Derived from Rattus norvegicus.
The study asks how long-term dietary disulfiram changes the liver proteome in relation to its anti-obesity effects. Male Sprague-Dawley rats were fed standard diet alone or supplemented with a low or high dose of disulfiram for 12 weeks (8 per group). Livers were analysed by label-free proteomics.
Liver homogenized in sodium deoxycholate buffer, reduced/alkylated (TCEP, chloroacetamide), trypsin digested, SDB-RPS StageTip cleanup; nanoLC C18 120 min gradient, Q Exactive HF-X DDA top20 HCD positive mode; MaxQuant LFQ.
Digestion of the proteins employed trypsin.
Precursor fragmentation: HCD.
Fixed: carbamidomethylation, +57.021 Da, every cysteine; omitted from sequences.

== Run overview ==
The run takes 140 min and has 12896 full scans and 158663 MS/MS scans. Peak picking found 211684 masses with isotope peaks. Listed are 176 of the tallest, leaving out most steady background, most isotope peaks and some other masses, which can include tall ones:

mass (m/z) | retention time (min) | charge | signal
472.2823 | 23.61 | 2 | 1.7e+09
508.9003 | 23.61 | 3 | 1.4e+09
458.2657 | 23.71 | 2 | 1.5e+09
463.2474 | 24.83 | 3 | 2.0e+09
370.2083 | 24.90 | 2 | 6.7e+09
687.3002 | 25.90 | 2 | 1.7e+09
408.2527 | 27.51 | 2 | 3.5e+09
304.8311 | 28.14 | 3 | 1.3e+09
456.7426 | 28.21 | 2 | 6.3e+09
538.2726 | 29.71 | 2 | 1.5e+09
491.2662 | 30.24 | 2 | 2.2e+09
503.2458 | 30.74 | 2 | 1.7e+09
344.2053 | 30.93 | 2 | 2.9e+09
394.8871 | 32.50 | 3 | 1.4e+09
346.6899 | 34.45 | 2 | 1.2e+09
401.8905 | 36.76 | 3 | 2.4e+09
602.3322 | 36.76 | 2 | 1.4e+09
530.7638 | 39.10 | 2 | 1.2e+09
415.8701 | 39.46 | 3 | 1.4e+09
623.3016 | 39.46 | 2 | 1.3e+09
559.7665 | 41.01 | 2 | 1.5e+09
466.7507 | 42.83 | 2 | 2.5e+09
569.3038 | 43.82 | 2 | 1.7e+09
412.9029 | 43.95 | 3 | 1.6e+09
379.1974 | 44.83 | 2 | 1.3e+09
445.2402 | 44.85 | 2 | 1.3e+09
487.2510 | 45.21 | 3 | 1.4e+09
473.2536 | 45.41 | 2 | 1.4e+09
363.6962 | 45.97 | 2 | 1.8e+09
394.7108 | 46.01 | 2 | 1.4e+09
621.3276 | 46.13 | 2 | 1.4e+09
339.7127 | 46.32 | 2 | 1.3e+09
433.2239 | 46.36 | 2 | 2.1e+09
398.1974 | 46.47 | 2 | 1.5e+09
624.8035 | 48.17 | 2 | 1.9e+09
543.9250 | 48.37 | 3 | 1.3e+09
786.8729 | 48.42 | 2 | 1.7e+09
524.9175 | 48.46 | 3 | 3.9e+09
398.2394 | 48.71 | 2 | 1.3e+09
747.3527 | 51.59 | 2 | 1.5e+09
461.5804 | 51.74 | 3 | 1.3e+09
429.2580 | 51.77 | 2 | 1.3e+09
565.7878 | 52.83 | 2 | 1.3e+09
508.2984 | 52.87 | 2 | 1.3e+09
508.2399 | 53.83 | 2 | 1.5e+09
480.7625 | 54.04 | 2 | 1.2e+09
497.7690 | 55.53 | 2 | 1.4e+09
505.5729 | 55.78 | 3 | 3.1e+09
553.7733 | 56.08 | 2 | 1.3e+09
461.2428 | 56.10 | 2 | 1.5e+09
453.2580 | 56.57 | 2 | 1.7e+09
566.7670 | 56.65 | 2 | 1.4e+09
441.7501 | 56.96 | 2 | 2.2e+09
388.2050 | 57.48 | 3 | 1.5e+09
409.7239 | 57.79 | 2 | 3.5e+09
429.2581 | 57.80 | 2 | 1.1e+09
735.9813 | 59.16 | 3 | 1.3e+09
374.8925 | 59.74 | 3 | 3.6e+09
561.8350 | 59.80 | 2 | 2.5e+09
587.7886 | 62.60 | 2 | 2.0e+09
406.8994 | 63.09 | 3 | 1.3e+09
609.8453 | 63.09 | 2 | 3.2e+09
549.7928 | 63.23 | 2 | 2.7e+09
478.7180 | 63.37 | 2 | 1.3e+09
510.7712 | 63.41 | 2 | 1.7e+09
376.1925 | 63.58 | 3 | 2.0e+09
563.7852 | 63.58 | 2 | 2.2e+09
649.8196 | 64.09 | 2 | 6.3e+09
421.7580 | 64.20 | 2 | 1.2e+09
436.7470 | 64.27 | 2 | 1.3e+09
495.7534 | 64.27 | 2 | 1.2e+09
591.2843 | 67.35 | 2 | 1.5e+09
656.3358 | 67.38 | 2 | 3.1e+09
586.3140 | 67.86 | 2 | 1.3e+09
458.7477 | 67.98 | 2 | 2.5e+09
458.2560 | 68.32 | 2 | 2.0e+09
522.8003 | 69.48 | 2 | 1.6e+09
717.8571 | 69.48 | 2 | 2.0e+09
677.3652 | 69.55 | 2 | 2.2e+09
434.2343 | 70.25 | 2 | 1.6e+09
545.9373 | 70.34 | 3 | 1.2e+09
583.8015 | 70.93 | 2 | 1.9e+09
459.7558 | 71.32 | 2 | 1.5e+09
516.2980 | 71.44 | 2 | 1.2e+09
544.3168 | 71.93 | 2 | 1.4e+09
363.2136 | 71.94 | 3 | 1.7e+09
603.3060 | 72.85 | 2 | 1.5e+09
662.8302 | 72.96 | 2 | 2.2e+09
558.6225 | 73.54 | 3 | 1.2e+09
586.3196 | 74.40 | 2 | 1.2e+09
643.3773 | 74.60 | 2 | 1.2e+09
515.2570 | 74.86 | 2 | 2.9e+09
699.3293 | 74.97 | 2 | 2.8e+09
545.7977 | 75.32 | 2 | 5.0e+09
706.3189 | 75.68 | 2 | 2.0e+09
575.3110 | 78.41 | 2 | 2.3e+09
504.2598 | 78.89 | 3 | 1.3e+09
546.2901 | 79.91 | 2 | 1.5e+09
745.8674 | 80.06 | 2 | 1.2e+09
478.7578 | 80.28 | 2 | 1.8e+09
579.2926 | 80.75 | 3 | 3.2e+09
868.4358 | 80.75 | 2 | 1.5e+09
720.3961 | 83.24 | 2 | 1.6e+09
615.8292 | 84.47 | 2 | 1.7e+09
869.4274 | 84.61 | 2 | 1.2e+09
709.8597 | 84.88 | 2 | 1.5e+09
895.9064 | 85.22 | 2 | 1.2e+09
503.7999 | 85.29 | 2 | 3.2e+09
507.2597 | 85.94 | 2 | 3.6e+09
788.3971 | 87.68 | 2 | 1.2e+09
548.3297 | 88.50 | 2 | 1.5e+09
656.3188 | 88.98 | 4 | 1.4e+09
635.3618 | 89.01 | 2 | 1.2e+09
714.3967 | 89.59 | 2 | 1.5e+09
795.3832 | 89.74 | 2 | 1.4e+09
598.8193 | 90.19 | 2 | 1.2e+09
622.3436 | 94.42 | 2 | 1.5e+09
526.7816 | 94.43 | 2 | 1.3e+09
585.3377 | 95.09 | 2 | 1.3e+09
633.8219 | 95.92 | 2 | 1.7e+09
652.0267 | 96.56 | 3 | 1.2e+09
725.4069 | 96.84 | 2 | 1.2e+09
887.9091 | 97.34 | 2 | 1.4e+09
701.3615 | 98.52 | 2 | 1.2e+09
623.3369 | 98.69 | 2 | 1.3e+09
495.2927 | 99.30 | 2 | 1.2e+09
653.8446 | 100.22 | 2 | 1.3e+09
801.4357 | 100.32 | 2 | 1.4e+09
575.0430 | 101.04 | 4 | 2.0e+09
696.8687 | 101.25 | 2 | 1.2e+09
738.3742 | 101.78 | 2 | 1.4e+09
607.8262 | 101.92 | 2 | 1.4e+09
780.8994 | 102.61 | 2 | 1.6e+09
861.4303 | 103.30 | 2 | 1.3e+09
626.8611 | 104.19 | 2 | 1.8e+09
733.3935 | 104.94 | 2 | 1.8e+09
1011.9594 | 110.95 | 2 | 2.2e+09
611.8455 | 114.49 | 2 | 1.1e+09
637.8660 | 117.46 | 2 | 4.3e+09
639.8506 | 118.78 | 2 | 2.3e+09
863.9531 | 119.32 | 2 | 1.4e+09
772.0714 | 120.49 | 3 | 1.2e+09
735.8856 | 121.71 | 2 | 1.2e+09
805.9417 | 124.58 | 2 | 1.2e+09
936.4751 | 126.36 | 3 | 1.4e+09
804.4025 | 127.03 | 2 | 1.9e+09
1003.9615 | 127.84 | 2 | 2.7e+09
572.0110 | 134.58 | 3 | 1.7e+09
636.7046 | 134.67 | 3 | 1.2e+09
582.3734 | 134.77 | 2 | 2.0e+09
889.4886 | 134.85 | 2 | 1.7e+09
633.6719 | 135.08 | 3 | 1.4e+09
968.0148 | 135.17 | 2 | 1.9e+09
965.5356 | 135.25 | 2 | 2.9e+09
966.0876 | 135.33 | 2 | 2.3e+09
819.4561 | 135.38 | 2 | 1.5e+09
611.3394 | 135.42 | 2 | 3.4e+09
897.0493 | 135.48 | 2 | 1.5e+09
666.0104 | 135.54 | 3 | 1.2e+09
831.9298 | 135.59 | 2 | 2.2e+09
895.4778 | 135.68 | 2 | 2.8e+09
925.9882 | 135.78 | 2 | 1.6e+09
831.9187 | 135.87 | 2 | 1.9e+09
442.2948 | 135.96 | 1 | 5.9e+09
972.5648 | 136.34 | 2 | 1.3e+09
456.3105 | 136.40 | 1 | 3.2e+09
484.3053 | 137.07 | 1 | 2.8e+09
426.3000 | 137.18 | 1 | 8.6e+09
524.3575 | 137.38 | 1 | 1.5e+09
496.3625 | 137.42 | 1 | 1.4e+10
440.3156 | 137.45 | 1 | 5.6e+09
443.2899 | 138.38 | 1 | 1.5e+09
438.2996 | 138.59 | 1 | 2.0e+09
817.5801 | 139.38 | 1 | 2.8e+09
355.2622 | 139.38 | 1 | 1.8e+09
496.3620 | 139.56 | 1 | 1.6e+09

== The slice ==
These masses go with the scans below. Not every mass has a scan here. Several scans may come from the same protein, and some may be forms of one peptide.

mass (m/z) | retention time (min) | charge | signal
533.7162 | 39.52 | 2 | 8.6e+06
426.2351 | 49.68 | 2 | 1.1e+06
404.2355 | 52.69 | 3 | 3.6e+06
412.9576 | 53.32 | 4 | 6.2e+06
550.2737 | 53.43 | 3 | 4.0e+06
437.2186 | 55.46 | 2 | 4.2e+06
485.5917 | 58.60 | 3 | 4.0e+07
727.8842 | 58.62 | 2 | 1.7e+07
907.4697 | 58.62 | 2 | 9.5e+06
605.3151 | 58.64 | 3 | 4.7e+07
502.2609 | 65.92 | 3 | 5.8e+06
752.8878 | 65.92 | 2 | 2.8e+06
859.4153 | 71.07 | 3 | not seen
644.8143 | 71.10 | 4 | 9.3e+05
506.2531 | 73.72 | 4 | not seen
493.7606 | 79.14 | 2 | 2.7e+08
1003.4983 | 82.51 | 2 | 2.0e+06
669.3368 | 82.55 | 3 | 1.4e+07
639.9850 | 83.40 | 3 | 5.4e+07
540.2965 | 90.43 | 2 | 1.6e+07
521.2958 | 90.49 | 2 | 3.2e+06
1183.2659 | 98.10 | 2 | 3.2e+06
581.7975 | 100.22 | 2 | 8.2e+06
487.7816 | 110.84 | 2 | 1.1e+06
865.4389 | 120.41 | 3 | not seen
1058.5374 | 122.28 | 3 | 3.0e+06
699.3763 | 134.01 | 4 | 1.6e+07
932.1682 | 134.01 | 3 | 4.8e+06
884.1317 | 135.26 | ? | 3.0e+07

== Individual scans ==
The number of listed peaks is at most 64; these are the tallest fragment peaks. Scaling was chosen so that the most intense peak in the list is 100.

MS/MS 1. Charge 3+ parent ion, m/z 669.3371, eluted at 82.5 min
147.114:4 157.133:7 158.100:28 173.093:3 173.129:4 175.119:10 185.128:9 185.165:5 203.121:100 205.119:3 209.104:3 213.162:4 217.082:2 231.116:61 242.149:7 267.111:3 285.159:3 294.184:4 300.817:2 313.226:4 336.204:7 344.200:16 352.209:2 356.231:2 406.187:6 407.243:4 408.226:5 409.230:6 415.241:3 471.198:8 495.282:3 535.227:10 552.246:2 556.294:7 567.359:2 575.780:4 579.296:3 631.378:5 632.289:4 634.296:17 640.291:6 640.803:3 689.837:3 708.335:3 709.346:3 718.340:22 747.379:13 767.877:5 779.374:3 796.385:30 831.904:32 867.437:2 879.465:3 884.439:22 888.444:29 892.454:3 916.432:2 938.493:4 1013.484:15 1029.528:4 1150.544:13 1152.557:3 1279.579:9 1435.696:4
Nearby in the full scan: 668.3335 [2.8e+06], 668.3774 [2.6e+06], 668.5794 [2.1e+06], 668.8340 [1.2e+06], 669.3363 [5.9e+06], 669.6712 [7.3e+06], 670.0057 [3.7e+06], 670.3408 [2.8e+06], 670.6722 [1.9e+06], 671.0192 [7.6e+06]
Best candidate: MVLAGVGVEHEHLVECAR, probability 0.99
From: Mitochondrial-processing peptidase subunit alpha (Pmpca, P20069)
Interpreted peaks: 157.13 = LA-CO internal, 175.12 = y1, 185.13 = LA internal, 185.17 = VL-CO internal, 203.12 = a2, 213.16 = VL internal, 231.12 = b2, 242.15 = LAG internal, 344.20 = b3, 406.19 = y3, 415.24 = b4, 535.23 = y4, 575.78 = y9++, 634.30 = y5, 640.29 = y10++, 689.84 = y11++, 718.34 = y12++, 747.38 = y6, 767.88 = y13++, 796.39 = y14++, 831.90 = y15++, 884.44 = y7, 888.44 = y16++, 916.43 = b17++, 1013.48 = y8, 1150.54 = y9, 1279.58 = y10

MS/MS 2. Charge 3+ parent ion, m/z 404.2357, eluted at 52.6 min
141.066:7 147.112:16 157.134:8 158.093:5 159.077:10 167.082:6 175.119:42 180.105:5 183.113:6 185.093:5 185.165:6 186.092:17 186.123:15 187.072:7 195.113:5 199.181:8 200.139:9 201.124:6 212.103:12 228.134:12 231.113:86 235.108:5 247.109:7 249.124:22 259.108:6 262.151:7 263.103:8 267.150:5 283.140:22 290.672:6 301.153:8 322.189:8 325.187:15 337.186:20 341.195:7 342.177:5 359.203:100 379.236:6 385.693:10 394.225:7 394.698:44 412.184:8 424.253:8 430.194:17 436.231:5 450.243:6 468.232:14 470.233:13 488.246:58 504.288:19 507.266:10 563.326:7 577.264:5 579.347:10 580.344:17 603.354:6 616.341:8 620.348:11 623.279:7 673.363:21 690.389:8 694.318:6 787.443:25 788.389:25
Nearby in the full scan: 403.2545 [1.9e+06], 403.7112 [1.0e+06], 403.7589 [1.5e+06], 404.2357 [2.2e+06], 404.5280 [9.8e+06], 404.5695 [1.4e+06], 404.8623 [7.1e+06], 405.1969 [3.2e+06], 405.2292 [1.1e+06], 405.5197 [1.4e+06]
Best candidate: PNLVPSVSNKR, probability 0.99
From: Cytochrome c oxidase subunit 5B, mitochondrial (Cox5b, P12075)
Interpreted peaks: 158.09 = y1-NH3, 175.12 = y1, 212.10 = b2, 283.14 = VSN-H2O internal, 301.15 = VSN internal, 325.19 = b3, 337.19 = y6-NH3++, 394.23 = y7++, 424.25 = b4, 504.29 = y4, 603.35 = y5, 673.36 = y6-NH3, 690.39 = y6, 787.44 = y7

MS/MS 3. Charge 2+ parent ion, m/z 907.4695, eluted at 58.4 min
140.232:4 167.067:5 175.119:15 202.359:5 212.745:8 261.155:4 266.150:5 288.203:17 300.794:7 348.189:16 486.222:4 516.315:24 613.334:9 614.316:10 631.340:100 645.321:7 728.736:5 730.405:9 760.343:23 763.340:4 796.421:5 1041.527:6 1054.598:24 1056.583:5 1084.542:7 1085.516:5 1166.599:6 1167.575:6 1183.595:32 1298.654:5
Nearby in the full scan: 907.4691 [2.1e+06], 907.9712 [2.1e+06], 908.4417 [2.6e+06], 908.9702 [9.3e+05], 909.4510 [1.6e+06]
Best candidate: AASGTKEDPNLVPSVSNK, probability 0.90
From: Cytochrome c oxidase subunit 5B, mitochondrial (Cox5b, P12075)
Interpreted peaks: 261.16 = y2, 348.19 = y3, 486.22 = b10++, 613.33 = y6-H2O, 614.32 = y6-NH3, 631.34 = y6, 645.32 = b7, 730.41 = y7, 760.34 = b8, 1054.60 = y10, 1084.54 = b11, 1183.60 = b12, 1298.65 = y12

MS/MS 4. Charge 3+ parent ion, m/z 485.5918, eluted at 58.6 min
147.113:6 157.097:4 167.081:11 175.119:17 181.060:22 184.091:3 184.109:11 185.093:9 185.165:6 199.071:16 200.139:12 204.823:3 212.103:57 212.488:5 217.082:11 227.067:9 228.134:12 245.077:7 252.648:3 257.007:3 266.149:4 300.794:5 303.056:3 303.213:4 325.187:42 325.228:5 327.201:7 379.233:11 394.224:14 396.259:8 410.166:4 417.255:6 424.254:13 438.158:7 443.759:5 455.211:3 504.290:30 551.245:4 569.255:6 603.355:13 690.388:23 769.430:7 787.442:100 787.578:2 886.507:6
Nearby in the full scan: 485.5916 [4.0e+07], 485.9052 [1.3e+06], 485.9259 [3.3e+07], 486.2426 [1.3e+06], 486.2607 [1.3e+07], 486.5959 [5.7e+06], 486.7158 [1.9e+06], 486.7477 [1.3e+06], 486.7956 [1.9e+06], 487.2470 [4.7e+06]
Relative to scan 2, the neutral mass is about 244.07 Da heavier. The peaks in common include scan 2's y1, y4, y5, y6, y7 and y7++. Shifted by that mass: that scan's b3 to 569.26 (b5 here).
Best candidate: EDPNLVPSVSNKR, probability 0.99
From: Cytochrome c oxidase subunit 5B, mitochondrial (Cox5b, P12075)
Interpreted peaks: 157.10 = PS-CO internal, 167.08 = PS-H2O internal, 175.12 = y1, 184.11 = PN-CO internal, 185.09 = PS internal, 200.14 = NL-CO internal, 212.10 = PN internal, 217.08 = a2, 227.07 = b2-H2O, 228.13 = NL internal, 245.08 = b2, 252.65 = y4++, 303.21 = y2, 325.19 = PNL internal, 327.20 = NLV internal, 394.22 = y7++, 417.26 = y3, 424.25 = PNLV internal, 438.16 = b4-H2O, 443.76 = y8++, 504.29 = y4, 551.25 = b5-H2O, 569.26 = b5, 603.36 = y5, 690.39 = y6, 769.43 = y7-H2O, 787.44 = y7, 886.51 = y8

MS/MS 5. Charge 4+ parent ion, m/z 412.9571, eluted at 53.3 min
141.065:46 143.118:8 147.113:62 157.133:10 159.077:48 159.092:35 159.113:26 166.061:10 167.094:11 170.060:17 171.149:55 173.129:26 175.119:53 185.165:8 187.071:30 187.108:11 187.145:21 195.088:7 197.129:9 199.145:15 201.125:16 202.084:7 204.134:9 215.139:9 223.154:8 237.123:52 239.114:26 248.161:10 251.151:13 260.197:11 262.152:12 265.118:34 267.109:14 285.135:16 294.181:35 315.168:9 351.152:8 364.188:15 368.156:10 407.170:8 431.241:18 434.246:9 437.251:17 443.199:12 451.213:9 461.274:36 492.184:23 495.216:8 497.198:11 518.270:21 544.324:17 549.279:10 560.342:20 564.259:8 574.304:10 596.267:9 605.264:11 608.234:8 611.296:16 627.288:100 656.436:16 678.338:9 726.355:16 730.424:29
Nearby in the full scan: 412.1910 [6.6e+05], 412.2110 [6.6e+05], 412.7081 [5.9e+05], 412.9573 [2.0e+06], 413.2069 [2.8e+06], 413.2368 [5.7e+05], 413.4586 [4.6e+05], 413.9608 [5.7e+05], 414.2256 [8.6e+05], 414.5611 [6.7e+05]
Best candidate: GETHEEVHSVLHFK, probability 0.99
From: Heparin cofactor 2 (Serpind1, Q64268)
Interpreted peaks: 147.11 = y1, 159.08 = a2, 187.07 = b2, 215.14 = y5+++, 294.18 = y2, 368.16 = ETH internal, 407.17 = b4-H2O, 431.24 = y3, 434.25 = y7++, 437.25 = HSVL internal, 495.22 = HEEV internal, 497.20 = ETHE internal, 544.32 = y4, 730.42 = y6

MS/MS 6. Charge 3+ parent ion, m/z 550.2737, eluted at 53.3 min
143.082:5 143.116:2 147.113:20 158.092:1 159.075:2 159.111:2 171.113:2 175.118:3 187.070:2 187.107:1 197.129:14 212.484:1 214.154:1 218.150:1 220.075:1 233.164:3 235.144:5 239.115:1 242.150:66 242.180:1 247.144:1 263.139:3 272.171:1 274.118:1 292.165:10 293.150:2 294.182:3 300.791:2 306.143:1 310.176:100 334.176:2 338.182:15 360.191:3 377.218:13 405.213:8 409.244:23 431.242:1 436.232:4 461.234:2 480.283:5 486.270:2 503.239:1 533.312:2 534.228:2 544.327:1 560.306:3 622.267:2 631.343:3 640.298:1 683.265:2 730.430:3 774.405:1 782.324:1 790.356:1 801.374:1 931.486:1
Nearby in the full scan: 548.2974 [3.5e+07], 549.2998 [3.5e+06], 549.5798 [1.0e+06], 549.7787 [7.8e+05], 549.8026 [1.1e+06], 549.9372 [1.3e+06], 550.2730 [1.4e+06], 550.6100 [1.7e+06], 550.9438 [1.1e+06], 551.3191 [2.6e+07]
Same neutral mass as scan 5, in a different charge state and at about the same time. Recurring here: that scan's b2, y1, y2, y3, y4 and y6.
Best candidate: GETHEEVHSVLHFK, probability 0.90
From: Heparin cofactor 2 (Serpind1, Q64268)
Interpreted peaks: 147.11 = y1, 159.08 = a2, 187.07 = b2, 294.18 = y2, 431.24 = y3, 544.33 = y4, 683.27 = b6, 730.43 = y6, 782.32 = b7

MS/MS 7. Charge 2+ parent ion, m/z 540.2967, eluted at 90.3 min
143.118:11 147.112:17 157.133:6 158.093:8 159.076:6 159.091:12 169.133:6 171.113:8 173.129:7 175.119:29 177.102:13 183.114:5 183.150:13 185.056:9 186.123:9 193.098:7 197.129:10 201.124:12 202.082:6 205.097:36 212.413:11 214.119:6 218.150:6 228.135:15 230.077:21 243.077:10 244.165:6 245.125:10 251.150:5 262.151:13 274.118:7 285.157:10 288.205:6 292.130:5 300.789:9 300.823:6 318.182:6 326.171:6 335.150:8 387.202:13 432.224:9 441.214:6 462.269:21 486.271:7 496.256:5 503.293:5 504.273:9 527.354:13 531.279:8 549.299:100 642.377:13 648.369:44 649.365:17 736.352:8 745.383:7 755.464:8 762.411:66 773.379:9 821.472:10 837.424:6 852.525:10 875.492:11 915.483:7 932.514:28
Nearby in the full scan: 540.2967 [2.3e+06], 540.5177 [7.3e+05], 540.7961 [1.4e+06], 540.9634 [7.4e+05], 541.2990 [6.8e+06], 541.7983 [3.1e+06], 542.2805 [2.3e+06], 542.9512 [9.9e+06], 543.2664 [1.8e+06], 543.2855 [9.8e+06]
Best candidate: FGLNVSSISR, probability 0.99
From: SAP domain-containing ribonucleoprotein (Sarnp, Q498U4)
Interpreted peaks: 143.12 = GL-CO internal, 158.09 = y1-NH3, 171.11 = GL internal, 173.13 = SI-CO internal, 175.12 = y1, 177.10 = a2, 183.11 = SI-H2O internal, 186.12 = NV-CO internal, 201.12 = SI internal, 205.10 = b2, 214.12 = NV internal, 228.14 = LN internal, 245.13 = y2-NH3, 262.15 = y2, 285.16 = GLN internal, 318.18 = b3, 432.22 = b4, 462.27 = y4, 549.30 = y5, 648.37 = y6, 745.38 = y7-NH3, 762.41 = y7, 875.49 = y8, 915.48 = y9-NH3, 932.51 = y9

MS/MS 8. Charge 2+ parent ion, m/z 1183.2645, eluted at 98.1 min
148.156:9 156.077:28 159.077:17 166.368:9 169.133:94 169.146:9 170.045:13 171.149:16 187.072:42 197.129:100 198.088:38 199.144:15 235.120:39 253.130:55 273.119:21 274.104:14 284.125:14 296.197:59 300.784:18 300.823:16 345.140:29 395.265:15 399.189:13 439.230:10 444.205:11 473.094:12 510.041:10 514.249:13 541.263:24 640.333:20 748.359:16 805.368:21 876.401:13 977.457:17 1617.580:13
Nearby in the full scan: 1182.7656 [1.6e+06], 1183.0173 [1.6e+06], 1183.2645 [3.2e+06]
Best candidate: unassigned

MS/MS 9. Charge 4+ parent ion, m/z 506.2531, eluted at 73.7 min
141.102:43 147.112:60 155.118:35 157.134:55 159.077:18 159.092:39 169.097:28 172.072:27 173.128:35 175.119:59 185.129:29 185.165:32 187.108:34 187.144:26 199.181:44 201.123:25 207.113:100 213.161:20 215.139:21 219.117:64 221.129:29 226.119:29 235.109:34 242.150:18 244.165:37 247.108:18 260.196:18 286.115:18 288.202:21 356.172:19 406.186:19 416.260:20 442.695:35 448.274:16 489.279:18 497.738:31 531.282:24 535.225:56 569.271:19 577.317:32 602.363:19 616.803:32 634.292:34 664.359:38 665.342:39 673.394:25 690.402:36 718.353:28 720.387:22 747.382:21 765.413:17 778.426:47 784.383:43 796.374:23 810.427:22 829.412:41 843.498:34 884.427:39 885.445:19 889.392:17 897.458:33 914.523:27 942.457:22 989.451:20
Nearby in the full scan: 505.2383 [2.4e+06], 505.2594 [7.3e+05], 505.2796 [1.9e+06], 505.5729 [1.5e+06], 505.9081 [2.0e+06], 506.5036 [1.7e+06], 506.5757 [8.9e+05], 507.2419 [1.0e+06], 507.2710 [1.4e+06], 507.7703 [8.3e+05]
Compared with scan 1, this peptide measures about 15.99 Da heavier. Recurring here: that scan's y1, y3, y4, y5, y6, y7, y12++ and y14++. Shifted by that mass: scan 1's b2 to 247.11.
Best candidate: M(ox)VLAGVGVEHEHLVECAR, probability 0.99
From: Mitochondrial-processing peptidase subunit alpha (Pmpca, P20069)
Interpreted peaks: 175.12 = y1, 219.12 = a2, 247.11 = b2, 406.19 = y3, 535.23 = y4, 634.29 = y5, 718.35 = y12++, 747.38 = y6, 796.37 = y14++, 884.43 = y7

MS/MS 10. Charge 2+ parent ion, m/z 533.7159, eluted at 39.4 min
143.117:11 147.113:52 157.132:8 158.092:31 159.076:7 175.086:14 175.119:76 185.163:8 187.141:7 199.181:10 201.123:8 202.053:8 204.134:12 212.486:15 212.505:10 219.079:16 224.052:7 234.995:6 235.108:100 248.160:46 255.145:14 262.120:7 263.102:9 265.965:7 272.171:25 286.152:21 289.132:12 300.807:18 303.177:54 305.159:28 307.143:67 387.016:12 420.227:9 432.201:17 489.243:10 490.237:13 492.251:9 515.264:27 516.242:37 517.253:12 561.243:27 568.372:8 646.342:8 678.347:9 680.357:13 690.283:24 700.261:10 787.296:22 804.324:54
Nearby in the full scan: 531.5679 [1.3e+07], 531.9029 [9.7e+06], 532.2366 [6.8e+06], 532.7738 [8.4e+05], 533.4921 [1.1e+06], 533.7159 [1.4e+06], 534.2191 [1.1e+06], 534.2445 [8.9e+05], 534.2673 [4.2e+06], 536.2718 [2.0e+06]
Best candidate: DFNEECPR, probability 0.99
From: Scaffold protein ILK (Ilk, Q99J82)
Interpreted peaks: 158.09 = y1-NH3, 175.12 = y1, 235.11 = a2, 255.15 = y2-NH3, 263.10 = b2, 272.17 = y2, 432.20 = y3, 561.24 = y4, 690.28 = y5, 787.30 = y6-NH3, 804.32 = y6

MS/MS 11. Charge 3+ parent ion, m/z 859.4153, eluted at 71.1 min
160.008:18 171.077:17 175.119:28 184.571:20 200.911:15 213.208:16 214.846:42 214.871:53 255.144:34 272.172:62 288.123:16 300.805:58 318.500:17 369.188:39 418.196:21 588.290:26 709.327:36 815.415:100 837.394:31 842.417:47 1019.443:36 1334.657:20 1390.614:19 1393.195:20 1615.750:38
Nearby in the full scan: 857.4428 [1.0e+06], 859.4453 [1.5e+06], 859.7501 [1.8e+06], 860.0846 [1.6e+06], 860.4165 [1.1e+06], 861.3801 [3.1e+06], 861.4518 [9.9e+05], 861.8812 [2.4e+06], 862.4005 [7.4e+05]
Best candidate: STQTVAVHHPQYGFSVQGEYQGR, probability 0.90
From: Nectin-3 (Nectin3, A6IQW8)
Interpreted peaks: 171.08 = b2-H2O, 175.12 = y1, 418.20 = b4, 588.29 = b6, 709.33 = y6, 837.39 = y7, 1390.61 = y12, 1615.75 = y14

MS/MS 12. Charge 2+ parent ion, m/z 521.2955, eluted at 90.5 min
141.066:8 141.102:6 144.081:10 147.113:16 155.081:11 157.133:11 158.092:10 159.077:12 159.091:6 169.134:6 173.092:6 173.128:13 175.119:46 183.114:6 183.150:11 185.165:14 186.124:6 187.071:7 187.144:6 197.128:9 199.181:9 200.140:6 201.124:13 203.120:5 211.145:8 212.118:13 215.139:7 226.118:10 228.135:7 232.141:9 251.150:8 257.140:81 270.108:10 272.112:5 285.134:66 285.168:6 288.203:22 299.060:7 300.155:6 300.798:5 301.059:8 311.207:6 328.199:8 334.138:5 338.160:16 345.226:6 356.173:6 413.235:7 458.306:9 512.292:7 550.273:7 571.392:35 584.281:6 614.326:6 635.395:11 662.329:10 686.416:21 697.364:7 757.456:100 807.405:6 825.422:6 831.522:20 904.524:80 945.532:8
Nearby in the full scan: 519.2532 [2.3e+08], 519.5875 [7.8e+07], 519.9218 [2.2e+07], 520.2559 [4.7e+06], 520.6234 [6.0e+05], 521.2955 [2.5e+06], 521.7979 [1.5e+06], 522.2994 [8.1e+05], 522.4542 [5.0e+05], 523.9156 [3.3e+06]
Best candidate: HFADIILGR, probability 0.99
From: ADP-ribosyl cyclase/cyclic ADP-ribose hydrolase 1 (Cd38, Q64244)
Interpreted peaks: 158.09 = y1-NH3, 159.08 = AD-CO internal, 175.12 = y1, 187.07 = AD internal, 232.14 = y2, 257.14 = a2, 285.13 = b2, 300.16 = ADI internal, 328.20 = y3-NH3, 334.14 = FAD internal, 338.16 = b3-H2O, 345.23 = y3, 356.17 = b3, 458.31 = y4, 512.29 = prec-H2O++, 571.39 = y5, 584.28 = b5, 686.42 = y6, 697.36 = b6, 757.46 = y7, 904.52 = y8

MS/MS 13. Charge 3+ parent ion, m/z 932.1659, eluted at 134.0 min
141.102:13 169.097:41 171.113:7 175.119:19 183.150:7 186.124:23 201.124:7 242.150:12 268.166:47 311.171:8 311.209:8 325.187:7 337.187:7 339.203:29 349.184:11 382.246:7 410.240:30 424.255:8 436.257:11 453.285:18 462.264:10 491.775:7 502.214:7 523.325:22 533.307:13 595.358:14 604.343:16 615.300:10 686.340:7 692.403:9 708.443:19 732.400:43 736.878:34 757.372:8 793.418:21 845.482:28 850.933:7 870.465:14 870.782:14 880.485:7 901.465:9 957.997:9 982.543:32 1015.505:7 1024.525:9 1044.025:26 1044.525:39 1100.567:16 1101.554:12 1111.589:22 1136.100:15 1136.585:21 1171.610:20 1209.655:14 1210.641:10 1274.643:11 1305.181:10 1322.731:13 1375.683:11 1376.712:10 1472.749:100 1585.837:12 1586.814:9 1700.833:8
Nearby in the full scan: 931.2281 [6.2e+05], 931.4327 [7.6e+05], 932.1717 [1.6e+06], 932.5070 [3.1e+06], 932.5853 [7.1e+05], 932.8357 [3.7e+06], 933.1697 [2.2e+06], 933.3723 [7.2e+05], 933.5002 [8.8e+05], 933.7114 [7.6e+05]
Best candidate: GKPAVAALGDLTDLPTYEHIQAALSSR, probability 0.99
From: Mitochondrial-processing peptidase subunit alpha (Pmpca, P20069)
Interpreted peaks: 169.10 = b2-NH3, 171.11 = AV internal, 175.12 = y1, 186.12 = b2, 201.12 = LS internal, 242.15 = IQ internal, 268.17 = PAV internal, 337.19 = b4-NH3, 339.20 = PAVA internal, 349.18 = y3, 410.24 = PAVAA internal, 436.26 = b5-NH3, 453.29 = b5, 462.26 = y4, 491.78 = y9++, 523.33 = PAVAAL internal, 533.31 = y5, 595.36 = b7, 604.34 = y6, 708.44 = b8, 732.40 = y7, 736.88 = y13++, 793.42 = y14++, 845.48 = y8, 850.93 = y15++, 880.49 = b10, 901.47 = y16++, 958.00 = y17++, 982.54 = y9, 1015.51 = y18++, 1044.03 = y19++, 1044.53 = y19++ isotope, 1100.57 = y20++, 1111.59 = y10, 1136.10 = y21++, 1171.61 = y22++, 1209.66 = b13, 1274.64 = y11, 1305.18 = y25++, 1322.73 = b14, 1375.68 = y12, 1472.75 = y13, 1585.84 = y14, 1700.83 = y15

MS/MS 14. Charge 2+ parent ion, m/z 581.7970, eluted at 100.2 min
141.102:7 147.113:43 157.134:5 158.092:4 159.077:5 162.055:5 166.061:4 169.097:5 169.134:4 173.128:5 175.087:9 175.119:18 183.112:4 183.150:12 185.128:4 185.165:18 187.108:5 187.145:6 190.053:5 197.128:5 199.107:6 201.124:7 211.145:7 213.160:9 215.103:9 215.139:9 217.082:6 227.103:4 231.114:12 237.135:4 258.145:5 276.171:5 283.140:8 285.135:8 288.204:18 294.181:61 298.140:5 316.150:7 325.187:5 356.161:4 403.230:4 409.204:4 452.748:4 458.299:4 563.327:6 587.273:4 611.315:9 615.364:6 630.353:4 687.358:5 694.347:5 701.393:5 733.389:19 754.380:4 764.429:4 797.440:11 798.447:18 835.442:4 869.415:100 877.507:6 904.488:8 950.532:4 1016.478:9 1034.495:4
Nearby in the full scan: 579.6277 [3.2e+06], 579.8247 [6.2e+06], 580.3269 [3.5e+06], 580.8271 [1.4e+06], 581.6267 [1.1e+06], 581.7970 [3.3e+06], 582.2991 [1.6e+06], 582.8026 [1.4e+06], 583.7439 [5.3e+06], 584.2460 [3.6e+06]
Best candidate: (pyro)-QFPIREDFK, probability 0.99
From: Heparin cofactor 2 (Serpind1, Q64268)
Interpreted peaks: 147.11 = y1, 183.15 = PI-CO internal, 211.15 = PI internal, 231.11 = a2, 276.17 = y2-H2O, 294.18 = y2, 356.16 = b3, 409.20 = y3, 452.75 = y7++, 611.32 = PIRED internal, 694.35 = y5, 869.42 = b7, 904.49 = y7, 1016.48 = b8

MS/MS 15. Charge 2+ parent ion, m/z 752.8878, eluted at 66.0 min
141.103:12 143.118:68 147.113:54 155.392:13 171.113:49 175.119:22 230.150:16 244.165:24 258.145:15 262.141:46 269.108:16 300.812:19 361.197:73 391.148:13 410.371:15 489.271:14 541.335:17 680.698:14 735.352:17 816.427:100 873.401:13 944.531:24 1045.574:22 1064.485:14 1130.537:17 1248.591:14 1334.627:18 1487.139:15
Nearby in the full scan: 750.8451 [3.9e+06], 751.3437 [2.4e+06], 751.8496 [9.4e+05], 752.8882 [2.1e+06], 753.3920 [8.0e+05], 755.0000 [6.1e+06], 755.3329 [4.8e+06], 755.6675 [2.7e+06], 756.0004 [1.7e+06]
Best candidate: GLSSDTKPMVNLDK, probability 0.99
From: SAP domain-containing ribonucleoprotein (Sarnp, Q498U4)
Interpreted peaks: 143.12 = a2, 147.11 = y1, 171.11 = b2, 230.15 = a3, 258.15 = b3, 262.14 = y2, 391.15 = SSDT internal, 489.27 = y4, 816.43 = y7, 944.53 = y8, 1045.57 = y9, 1130.54 = b11

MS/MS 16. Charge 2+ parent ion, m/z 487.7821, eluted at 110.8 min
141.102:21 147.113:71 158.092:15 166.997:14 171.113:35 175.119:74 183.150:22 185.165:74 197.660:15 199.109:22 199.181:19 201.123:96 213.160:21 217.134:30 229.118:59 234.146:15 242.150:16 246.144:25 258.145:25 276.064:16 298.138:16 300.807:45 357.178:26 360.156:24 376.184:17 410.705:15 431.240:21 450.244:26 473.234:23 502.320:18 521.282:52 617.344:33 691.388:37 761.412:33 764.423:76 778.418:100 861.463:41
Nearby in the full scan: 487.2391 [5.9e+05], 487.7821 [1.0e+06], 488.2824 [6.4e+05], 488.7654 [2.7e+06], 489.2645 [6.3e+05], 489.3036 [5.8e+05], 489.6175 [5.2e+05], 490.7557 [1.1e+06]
Best candidate: IPFDLLEK, probability 0.90
From: GRB10 interacting GYF protein 2 (Gigyf2, A0A096MKC0)
Interpreted peaks: 147.11 = y1, 183.15 = a2, 258.15 = y2-H2O, 376.18 = FDL internal, 431.24 = y7++, 473.23 = b4, 502.32 = y4, 617.34 = y5, 764.42 = y6, 861.46 = y7

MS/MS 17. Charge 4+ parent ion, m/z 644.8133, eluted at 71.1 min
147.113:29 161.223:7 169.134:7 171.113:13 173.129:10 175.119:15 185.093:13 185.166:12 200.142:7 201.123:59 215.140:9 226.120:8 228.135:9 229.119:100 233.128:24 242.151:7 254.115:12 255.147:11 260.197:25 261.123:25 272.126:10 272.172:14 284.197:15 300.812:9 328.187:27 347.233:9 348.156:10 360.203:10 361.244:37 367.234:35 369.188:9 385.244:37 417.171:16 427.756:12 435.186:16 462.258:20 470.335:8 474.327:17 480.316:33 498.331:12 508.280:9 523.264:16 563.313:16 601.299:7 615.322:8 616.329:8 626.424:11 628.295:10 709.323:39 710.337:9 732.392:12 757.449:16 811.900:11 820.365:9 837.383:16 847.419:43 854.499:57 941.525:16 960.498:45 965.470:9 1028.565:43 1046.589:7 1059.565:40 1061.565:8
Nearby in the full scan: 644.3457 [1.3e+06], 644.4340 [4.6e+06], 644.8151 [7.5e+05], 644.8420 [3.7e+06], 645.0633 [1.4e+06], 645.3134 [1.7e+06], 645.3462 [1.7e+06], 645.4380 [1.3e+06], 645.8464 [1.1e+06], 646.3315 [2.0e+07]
Same neutral mass as scan 11, in a different charge state and at about the same time. Recurring here: that scan's y1, y6 and y7.
Best candidate: STQTVAVHHPQYGFSVQGEYQGR, probability 0.60
From: Nectin-3 (Nectin3, A6IQW8), if the peptide is right
Interpreted peaks: 175.12 = y1, 360.20 = y3, 523.26 = y4, 709.32 = y6, 811.90 = b15-H2O++, 820.37 = y7-NH3, 837.38 = y7

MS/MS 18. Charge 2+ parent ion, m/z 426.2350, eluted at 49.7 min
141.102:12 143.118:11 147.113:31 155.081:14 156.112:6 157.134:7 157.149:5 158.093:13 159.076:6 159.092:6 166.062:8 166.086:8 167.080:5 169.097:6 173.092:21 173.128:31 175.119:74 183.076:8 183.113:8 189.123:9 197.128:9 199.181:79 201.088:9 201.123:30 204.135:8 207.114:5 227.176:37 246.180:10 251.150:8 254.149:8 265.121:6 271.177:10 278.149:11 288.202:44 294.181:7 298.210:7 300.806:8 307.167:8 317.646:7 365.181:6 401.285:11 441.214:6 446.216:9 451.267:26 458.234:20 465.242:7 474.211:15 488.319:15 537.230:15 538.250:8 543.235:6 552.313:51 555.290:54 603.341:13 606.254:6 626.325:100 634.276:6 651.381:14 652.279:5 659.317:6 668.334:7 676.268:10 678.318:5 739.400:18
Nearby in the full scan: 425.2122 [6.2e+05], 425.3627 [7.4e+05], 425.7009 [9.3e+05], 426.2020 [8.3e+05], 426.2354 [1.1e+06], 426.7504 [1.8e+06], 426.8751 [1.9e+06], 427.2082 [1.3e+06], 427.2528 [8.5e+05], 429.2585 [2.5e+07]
Best candidate: EAVTYIR, probability 0.98
From: Abhydrolase domain containing 15 (Abhd15, A0ABK0LZK2)
Interpreted peaks: 158.09 = y1-NH3, 173.09 = a2, 175.12 = y1, 183.08 = b2-H2O, 201.09 = b2, 271.18 = y2-NH3, 288.20 = y2, 451.27 = y3, 552.31 = y4, 651.38 = y5

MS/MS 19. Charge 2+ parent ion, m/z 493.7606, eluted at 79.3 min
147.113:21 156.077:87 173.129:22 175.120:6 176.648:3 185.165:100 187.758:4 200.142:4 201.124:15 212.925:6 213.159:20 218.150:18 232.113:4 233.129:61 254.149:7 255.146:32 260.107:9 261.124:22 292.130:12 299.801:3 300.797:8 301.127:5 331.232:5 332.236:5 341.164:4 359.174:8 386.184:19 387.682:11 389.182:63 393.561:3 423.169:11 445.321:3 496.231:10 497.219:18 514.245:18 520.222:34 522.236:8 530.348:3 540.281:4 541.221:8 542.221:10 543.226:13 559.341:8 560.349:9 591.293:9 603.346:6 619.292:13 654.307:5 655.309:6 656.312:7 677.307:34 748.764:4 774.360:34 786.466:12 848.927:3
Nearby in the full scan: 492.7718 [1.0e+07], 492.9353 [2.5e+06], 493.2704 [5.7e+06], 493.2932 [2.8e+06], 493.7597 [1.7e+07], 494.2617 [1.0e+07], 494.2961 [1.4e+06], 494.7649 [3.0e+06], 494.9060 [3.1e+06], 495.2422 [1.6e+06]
Best candidate: LVPYQMVH, probability 0.99
From: Cytochrome c oxidase subunit 5B, mitochondrial (Cox5b, P12075)
Interpreted peaks: 156.08 = y1, 185.17 = a2, 213.16 = b2, 232.11 = QM-CO internal, 233.13 = PY-CO internal, 255.15 = y2, 260.11 = QM internal, 261.12 = PY internal, 292.13 = YQ internal, 359.17 = QMV internal, 386.18 = y3, 387.68 = y6++, 389.18 = PYQ internal, 423.17 = YQM internal, 496.23 = y4-H2O, 497.22 = y4-NH3, 514.25 = y4, 520.22 = PYQM internal, 522.24 = YQMV internal, 619.29 = PYQMV internal, 677.31 = y5, 774.36 = y6

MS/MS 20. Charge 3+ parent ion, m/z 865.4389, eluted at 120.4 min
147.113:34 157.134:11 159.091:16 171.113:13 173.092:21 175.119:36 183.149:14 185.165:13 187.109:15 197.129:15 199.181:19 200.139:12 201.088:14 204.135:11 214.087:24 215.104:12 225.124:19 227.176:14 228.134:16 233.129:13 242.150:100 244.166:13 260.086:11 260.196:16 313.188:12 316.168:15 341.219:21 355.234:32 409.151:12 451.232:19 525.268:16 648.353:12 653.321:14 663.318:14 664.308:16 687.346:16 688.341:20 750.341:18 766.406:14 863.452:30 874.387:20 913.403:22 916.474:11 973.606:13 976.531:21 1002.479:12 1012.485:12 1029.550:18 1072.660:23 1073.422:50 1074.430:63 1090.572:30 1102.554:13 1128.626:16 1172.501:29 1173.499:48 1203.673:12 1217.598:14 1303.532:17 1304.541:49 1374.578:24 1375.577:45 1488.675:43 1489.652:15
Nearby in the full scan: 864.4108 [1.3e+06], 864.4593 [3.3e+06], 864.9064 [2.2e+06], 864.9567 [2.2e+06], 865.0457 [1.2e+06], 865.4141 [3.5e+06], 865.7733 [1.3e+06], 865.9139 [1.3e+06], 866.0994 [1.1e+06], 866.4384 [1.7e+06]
Best candidate: FM(ox)NSHLQKPYEINLMEELTLK, probability 0.90
From: Probable ATP-dependent RNA helicase DDX6 (Ddx6, D3ZD73)
Interpreted peaks: 147.11 = y1, 260.20 = y2, 409.15 = b3, 863.45 = y7, 874.39 = b7, 916.47 = y15-NH3++, 976.53 = y8, 1002.48 = b8, 1090.57 = y9, 1203.67 = y10
Further peaks fit a co-eluting peptide: LQLAMVCYSPDFER/2 at m/z 864.91, with 175.12 = y1, 242.15 = b2, 355.23 = b3, 451.23 = y3, 750.34 = y6, 913.40 = y7, 1172.50 = y9, 1303.53 = y10, 1374.58 = y11

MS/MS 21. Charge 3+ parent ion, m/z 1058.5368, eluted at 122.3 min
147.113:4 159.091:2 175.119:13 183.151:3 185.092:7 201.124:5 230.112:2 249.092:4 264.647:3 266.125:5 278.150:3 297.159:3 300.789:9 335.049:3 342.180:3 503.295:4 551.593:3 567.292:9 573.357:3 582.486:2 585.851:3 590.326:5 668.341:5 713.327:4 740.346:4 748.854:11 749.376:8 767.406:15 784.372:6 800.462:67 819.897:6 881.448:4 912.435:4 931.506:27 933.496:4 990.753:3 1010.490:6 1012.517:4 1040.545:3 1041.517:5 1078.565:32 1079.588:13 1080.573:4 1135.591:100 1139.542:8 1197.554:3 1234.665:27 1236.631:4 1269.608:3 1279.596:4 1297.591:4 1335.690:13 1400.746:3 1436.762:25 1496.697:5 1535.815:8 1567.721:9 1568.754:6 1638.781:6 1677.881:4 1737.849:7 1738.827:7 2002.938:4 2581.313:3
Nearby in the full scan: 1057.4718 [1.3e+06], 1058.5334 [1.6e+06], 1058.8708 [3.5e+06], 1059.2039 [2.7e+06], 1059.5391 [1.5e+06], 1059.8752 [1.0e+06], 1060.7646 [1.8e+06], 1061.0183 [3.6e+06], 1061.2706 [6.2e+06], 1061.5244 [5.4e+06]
Best candidate: HQSTITVNEEGTQAAAVTTVGFMPLSTQVR, probability 0.99
From: Heparin cofactor 2 (Serpind1, Q64268)
Interpreted peaks: 175.12 = y1, 201.12 = TV internal, 230.11 = TQ internal, 266.13 = b2, 342.18 = QAAA internal, 503.30 = y4, 567.29 = b5, 590.33 = y5, 668.34 = b6, 713.33 = b13++, 740.35 = b14-NH3++, 748.85 = b14++, 767.41 = b7, 784.37 = b15++, 800.46 = y7, 819.90 = b16++, 881.45 = b8, 931.51 = y8, 1010.49 = b9, 1078.57 = y9, 1135.59 = y10, 1139.54 = b10, 1234.67 = y11, 1269.61 = a12, 1279.60 = b12-H2O, 1297.59 = b12, 1335.69 = y12, 1436.76 = y13, 1496.70 = b14, 1535.82 = y14, 1567.72 = b15, 1638.78 = b16, 1677.88 = y16, 1737.85 = b17

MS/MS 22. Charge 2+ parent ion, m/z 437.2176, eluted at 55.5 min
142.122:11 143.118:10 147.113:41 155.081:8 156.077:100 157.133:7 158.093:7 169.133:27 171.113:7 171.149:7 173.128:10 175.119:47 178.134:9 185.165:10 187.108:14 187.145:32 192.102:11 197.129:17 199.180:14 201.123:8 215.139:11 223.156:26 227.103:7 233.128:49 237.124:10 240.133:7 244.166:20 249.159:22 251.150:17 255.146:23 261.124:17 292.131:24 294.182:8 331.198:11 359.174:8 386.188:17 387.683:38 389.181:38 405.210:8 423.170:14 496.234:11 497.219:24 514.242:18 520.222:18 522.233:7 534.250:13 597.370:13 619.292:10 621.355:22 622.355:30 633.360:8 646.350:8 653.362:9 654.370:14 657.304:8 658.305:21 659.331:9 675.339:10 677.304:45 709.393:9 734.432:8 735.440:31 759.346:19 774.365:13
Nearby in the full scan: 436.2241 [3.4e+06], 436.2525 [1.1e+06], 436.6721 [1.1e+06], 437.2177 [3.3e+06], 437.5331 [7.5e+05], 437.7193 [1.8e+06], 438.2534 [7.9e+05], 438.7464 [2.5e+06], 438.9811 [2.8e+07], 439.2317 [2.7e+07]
Relative to scan 19, the neutral mass is about 113.09 Da lighter. Shared peaks include that scan's y1, y2, y3, y4, y5, y6 and y6++.
Best candidate: VPYQMVH, probability 0.99
From: Cytochrome c oxidase subunit 5B, mitochondrial (Cox5b, P12075)
Interpreted peaks: 156.08 = y1, 169.13 = a2, 197.13 = b2, 255.15 = y2, 359.17 = QMV internal, 386.19 = y3, 387.68 = y6++, 389.18 = PYQ internal, 423.17 = YQM internal, 496.23 = y4-H2O, 497.22 = y4-NH3, 514.24 = y4, 520.22 = PYQM internal, 619.29 = b5, 677.30 = y5, 774.37 = y6

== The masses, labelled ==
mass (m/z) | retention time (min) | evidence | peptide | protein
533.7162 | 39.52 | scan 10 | DFNEECPR | Ilk
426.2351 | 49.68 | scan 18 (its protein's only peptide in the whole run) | EAVTYIR | Abhd15 (rests on one peptide)
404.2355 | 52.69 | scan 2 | PNLVPSVSNKR | Cox5b
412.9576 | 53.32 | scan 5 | GETHEEVHSVLHFK | Serpind1
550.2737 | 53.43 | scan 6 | GETHEEVHSVLHFK | Serpind1
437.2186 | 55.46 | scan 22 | VPYQMVH | Cox5b
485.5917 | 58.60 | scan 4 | EDPNLVPSVSNKR | Cox5b
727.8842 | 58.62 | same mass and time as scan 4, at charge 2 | EDPNLVPSVSNKR | Cox5b
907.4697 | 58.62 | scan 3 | AASGTKEDPNLVPSVSNK | Cox5b
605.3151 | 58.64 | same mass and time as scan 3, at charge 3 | AASGTKEDPNLVPSVSNK | Cox5b
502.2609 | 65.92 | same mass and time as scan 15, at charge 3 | GLSSDTKPMVNLDK | Sarnp
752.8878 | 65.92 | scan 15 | GLSSDTKPMVNLDK | Sarnp
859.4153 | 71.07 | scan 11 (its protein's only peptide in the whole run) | STQTVAVHHPQYGFSVQGEYQGR | Nectin3 (rests on one peptide)
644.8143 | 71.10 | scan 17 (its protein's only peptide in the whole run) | STQTVAVHHPQYGFSVQGEYQGR (uncertain) | Nectin3, if the peptide is right (rests on one peptide)
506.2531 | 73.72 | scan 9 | M(ox)VLAGVGVEHEHLVECAR | Pmpca
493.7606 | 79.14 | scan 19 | LVPYQMVH | Cox5b
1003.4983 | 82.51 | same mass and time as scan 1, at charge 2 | MVLAGVGVEHEHLVECAR | Pmpca
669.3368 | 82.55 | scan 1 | MVLAGVGVEHEHLVECAR | Pmpca
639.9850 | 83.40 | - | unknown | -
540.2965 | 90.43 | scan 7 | FGLNVSSISR | Sarnp
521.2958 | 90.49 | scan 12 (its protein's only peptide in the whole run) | HFADIILGR | Cd38 (rests on one peptide)
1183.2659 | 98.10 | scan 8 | unknown | -
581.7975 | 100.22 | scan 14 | (pyro)-QFPIREDFK | Serpind1
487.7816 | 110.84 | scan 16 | IPFDLLEK | Gigyf2
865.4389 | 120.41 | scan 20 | FM(ox)NSHLQKPYEINLMEELTLK | Ddx6
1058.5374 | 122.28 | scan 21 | HQSTITVNEEGTQAAAVTTVGFMPLSTQVR | Serpind1
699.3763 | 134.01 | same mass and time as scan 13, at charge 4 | GKPAVAALGDLTDLPTYEHIQAALSSR | Pmpca
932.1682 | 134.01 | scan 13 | GKPAVAALGDLTDLPTYEHIQAALSSR | Pmpca
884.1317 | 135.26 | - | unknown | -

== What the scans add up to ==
- Scans 1, 9 and 13: 2 peptides of Mitochondrial-processing peptidase subunit alpha (Pmpca, P20069). These scans cover residues 250-267 and 486-512 of its 524 residues.
- Scans 2, 3, 4, 19 and 22: 5 peptides of Cytochrome c oxidase subunit 5B, mitochondrial (Cox5b, P12075). These scans cover residues 69-87 and 122-129 of its 129 residues.
- Scans 5, 6, 14 and 21: 3 peptides of Heparin cofactor 2 (Serpind1, Q64268). These scans cover residues 151-164, 209-217 and 419-448 of its 479 residues.
- Scans 7 and 15: 2 peptides of SAP domain-containing ribonucleoprotein (Sarnp, Q498U4). These scans cover residues 136-149 and 157-166 of its 210 residues.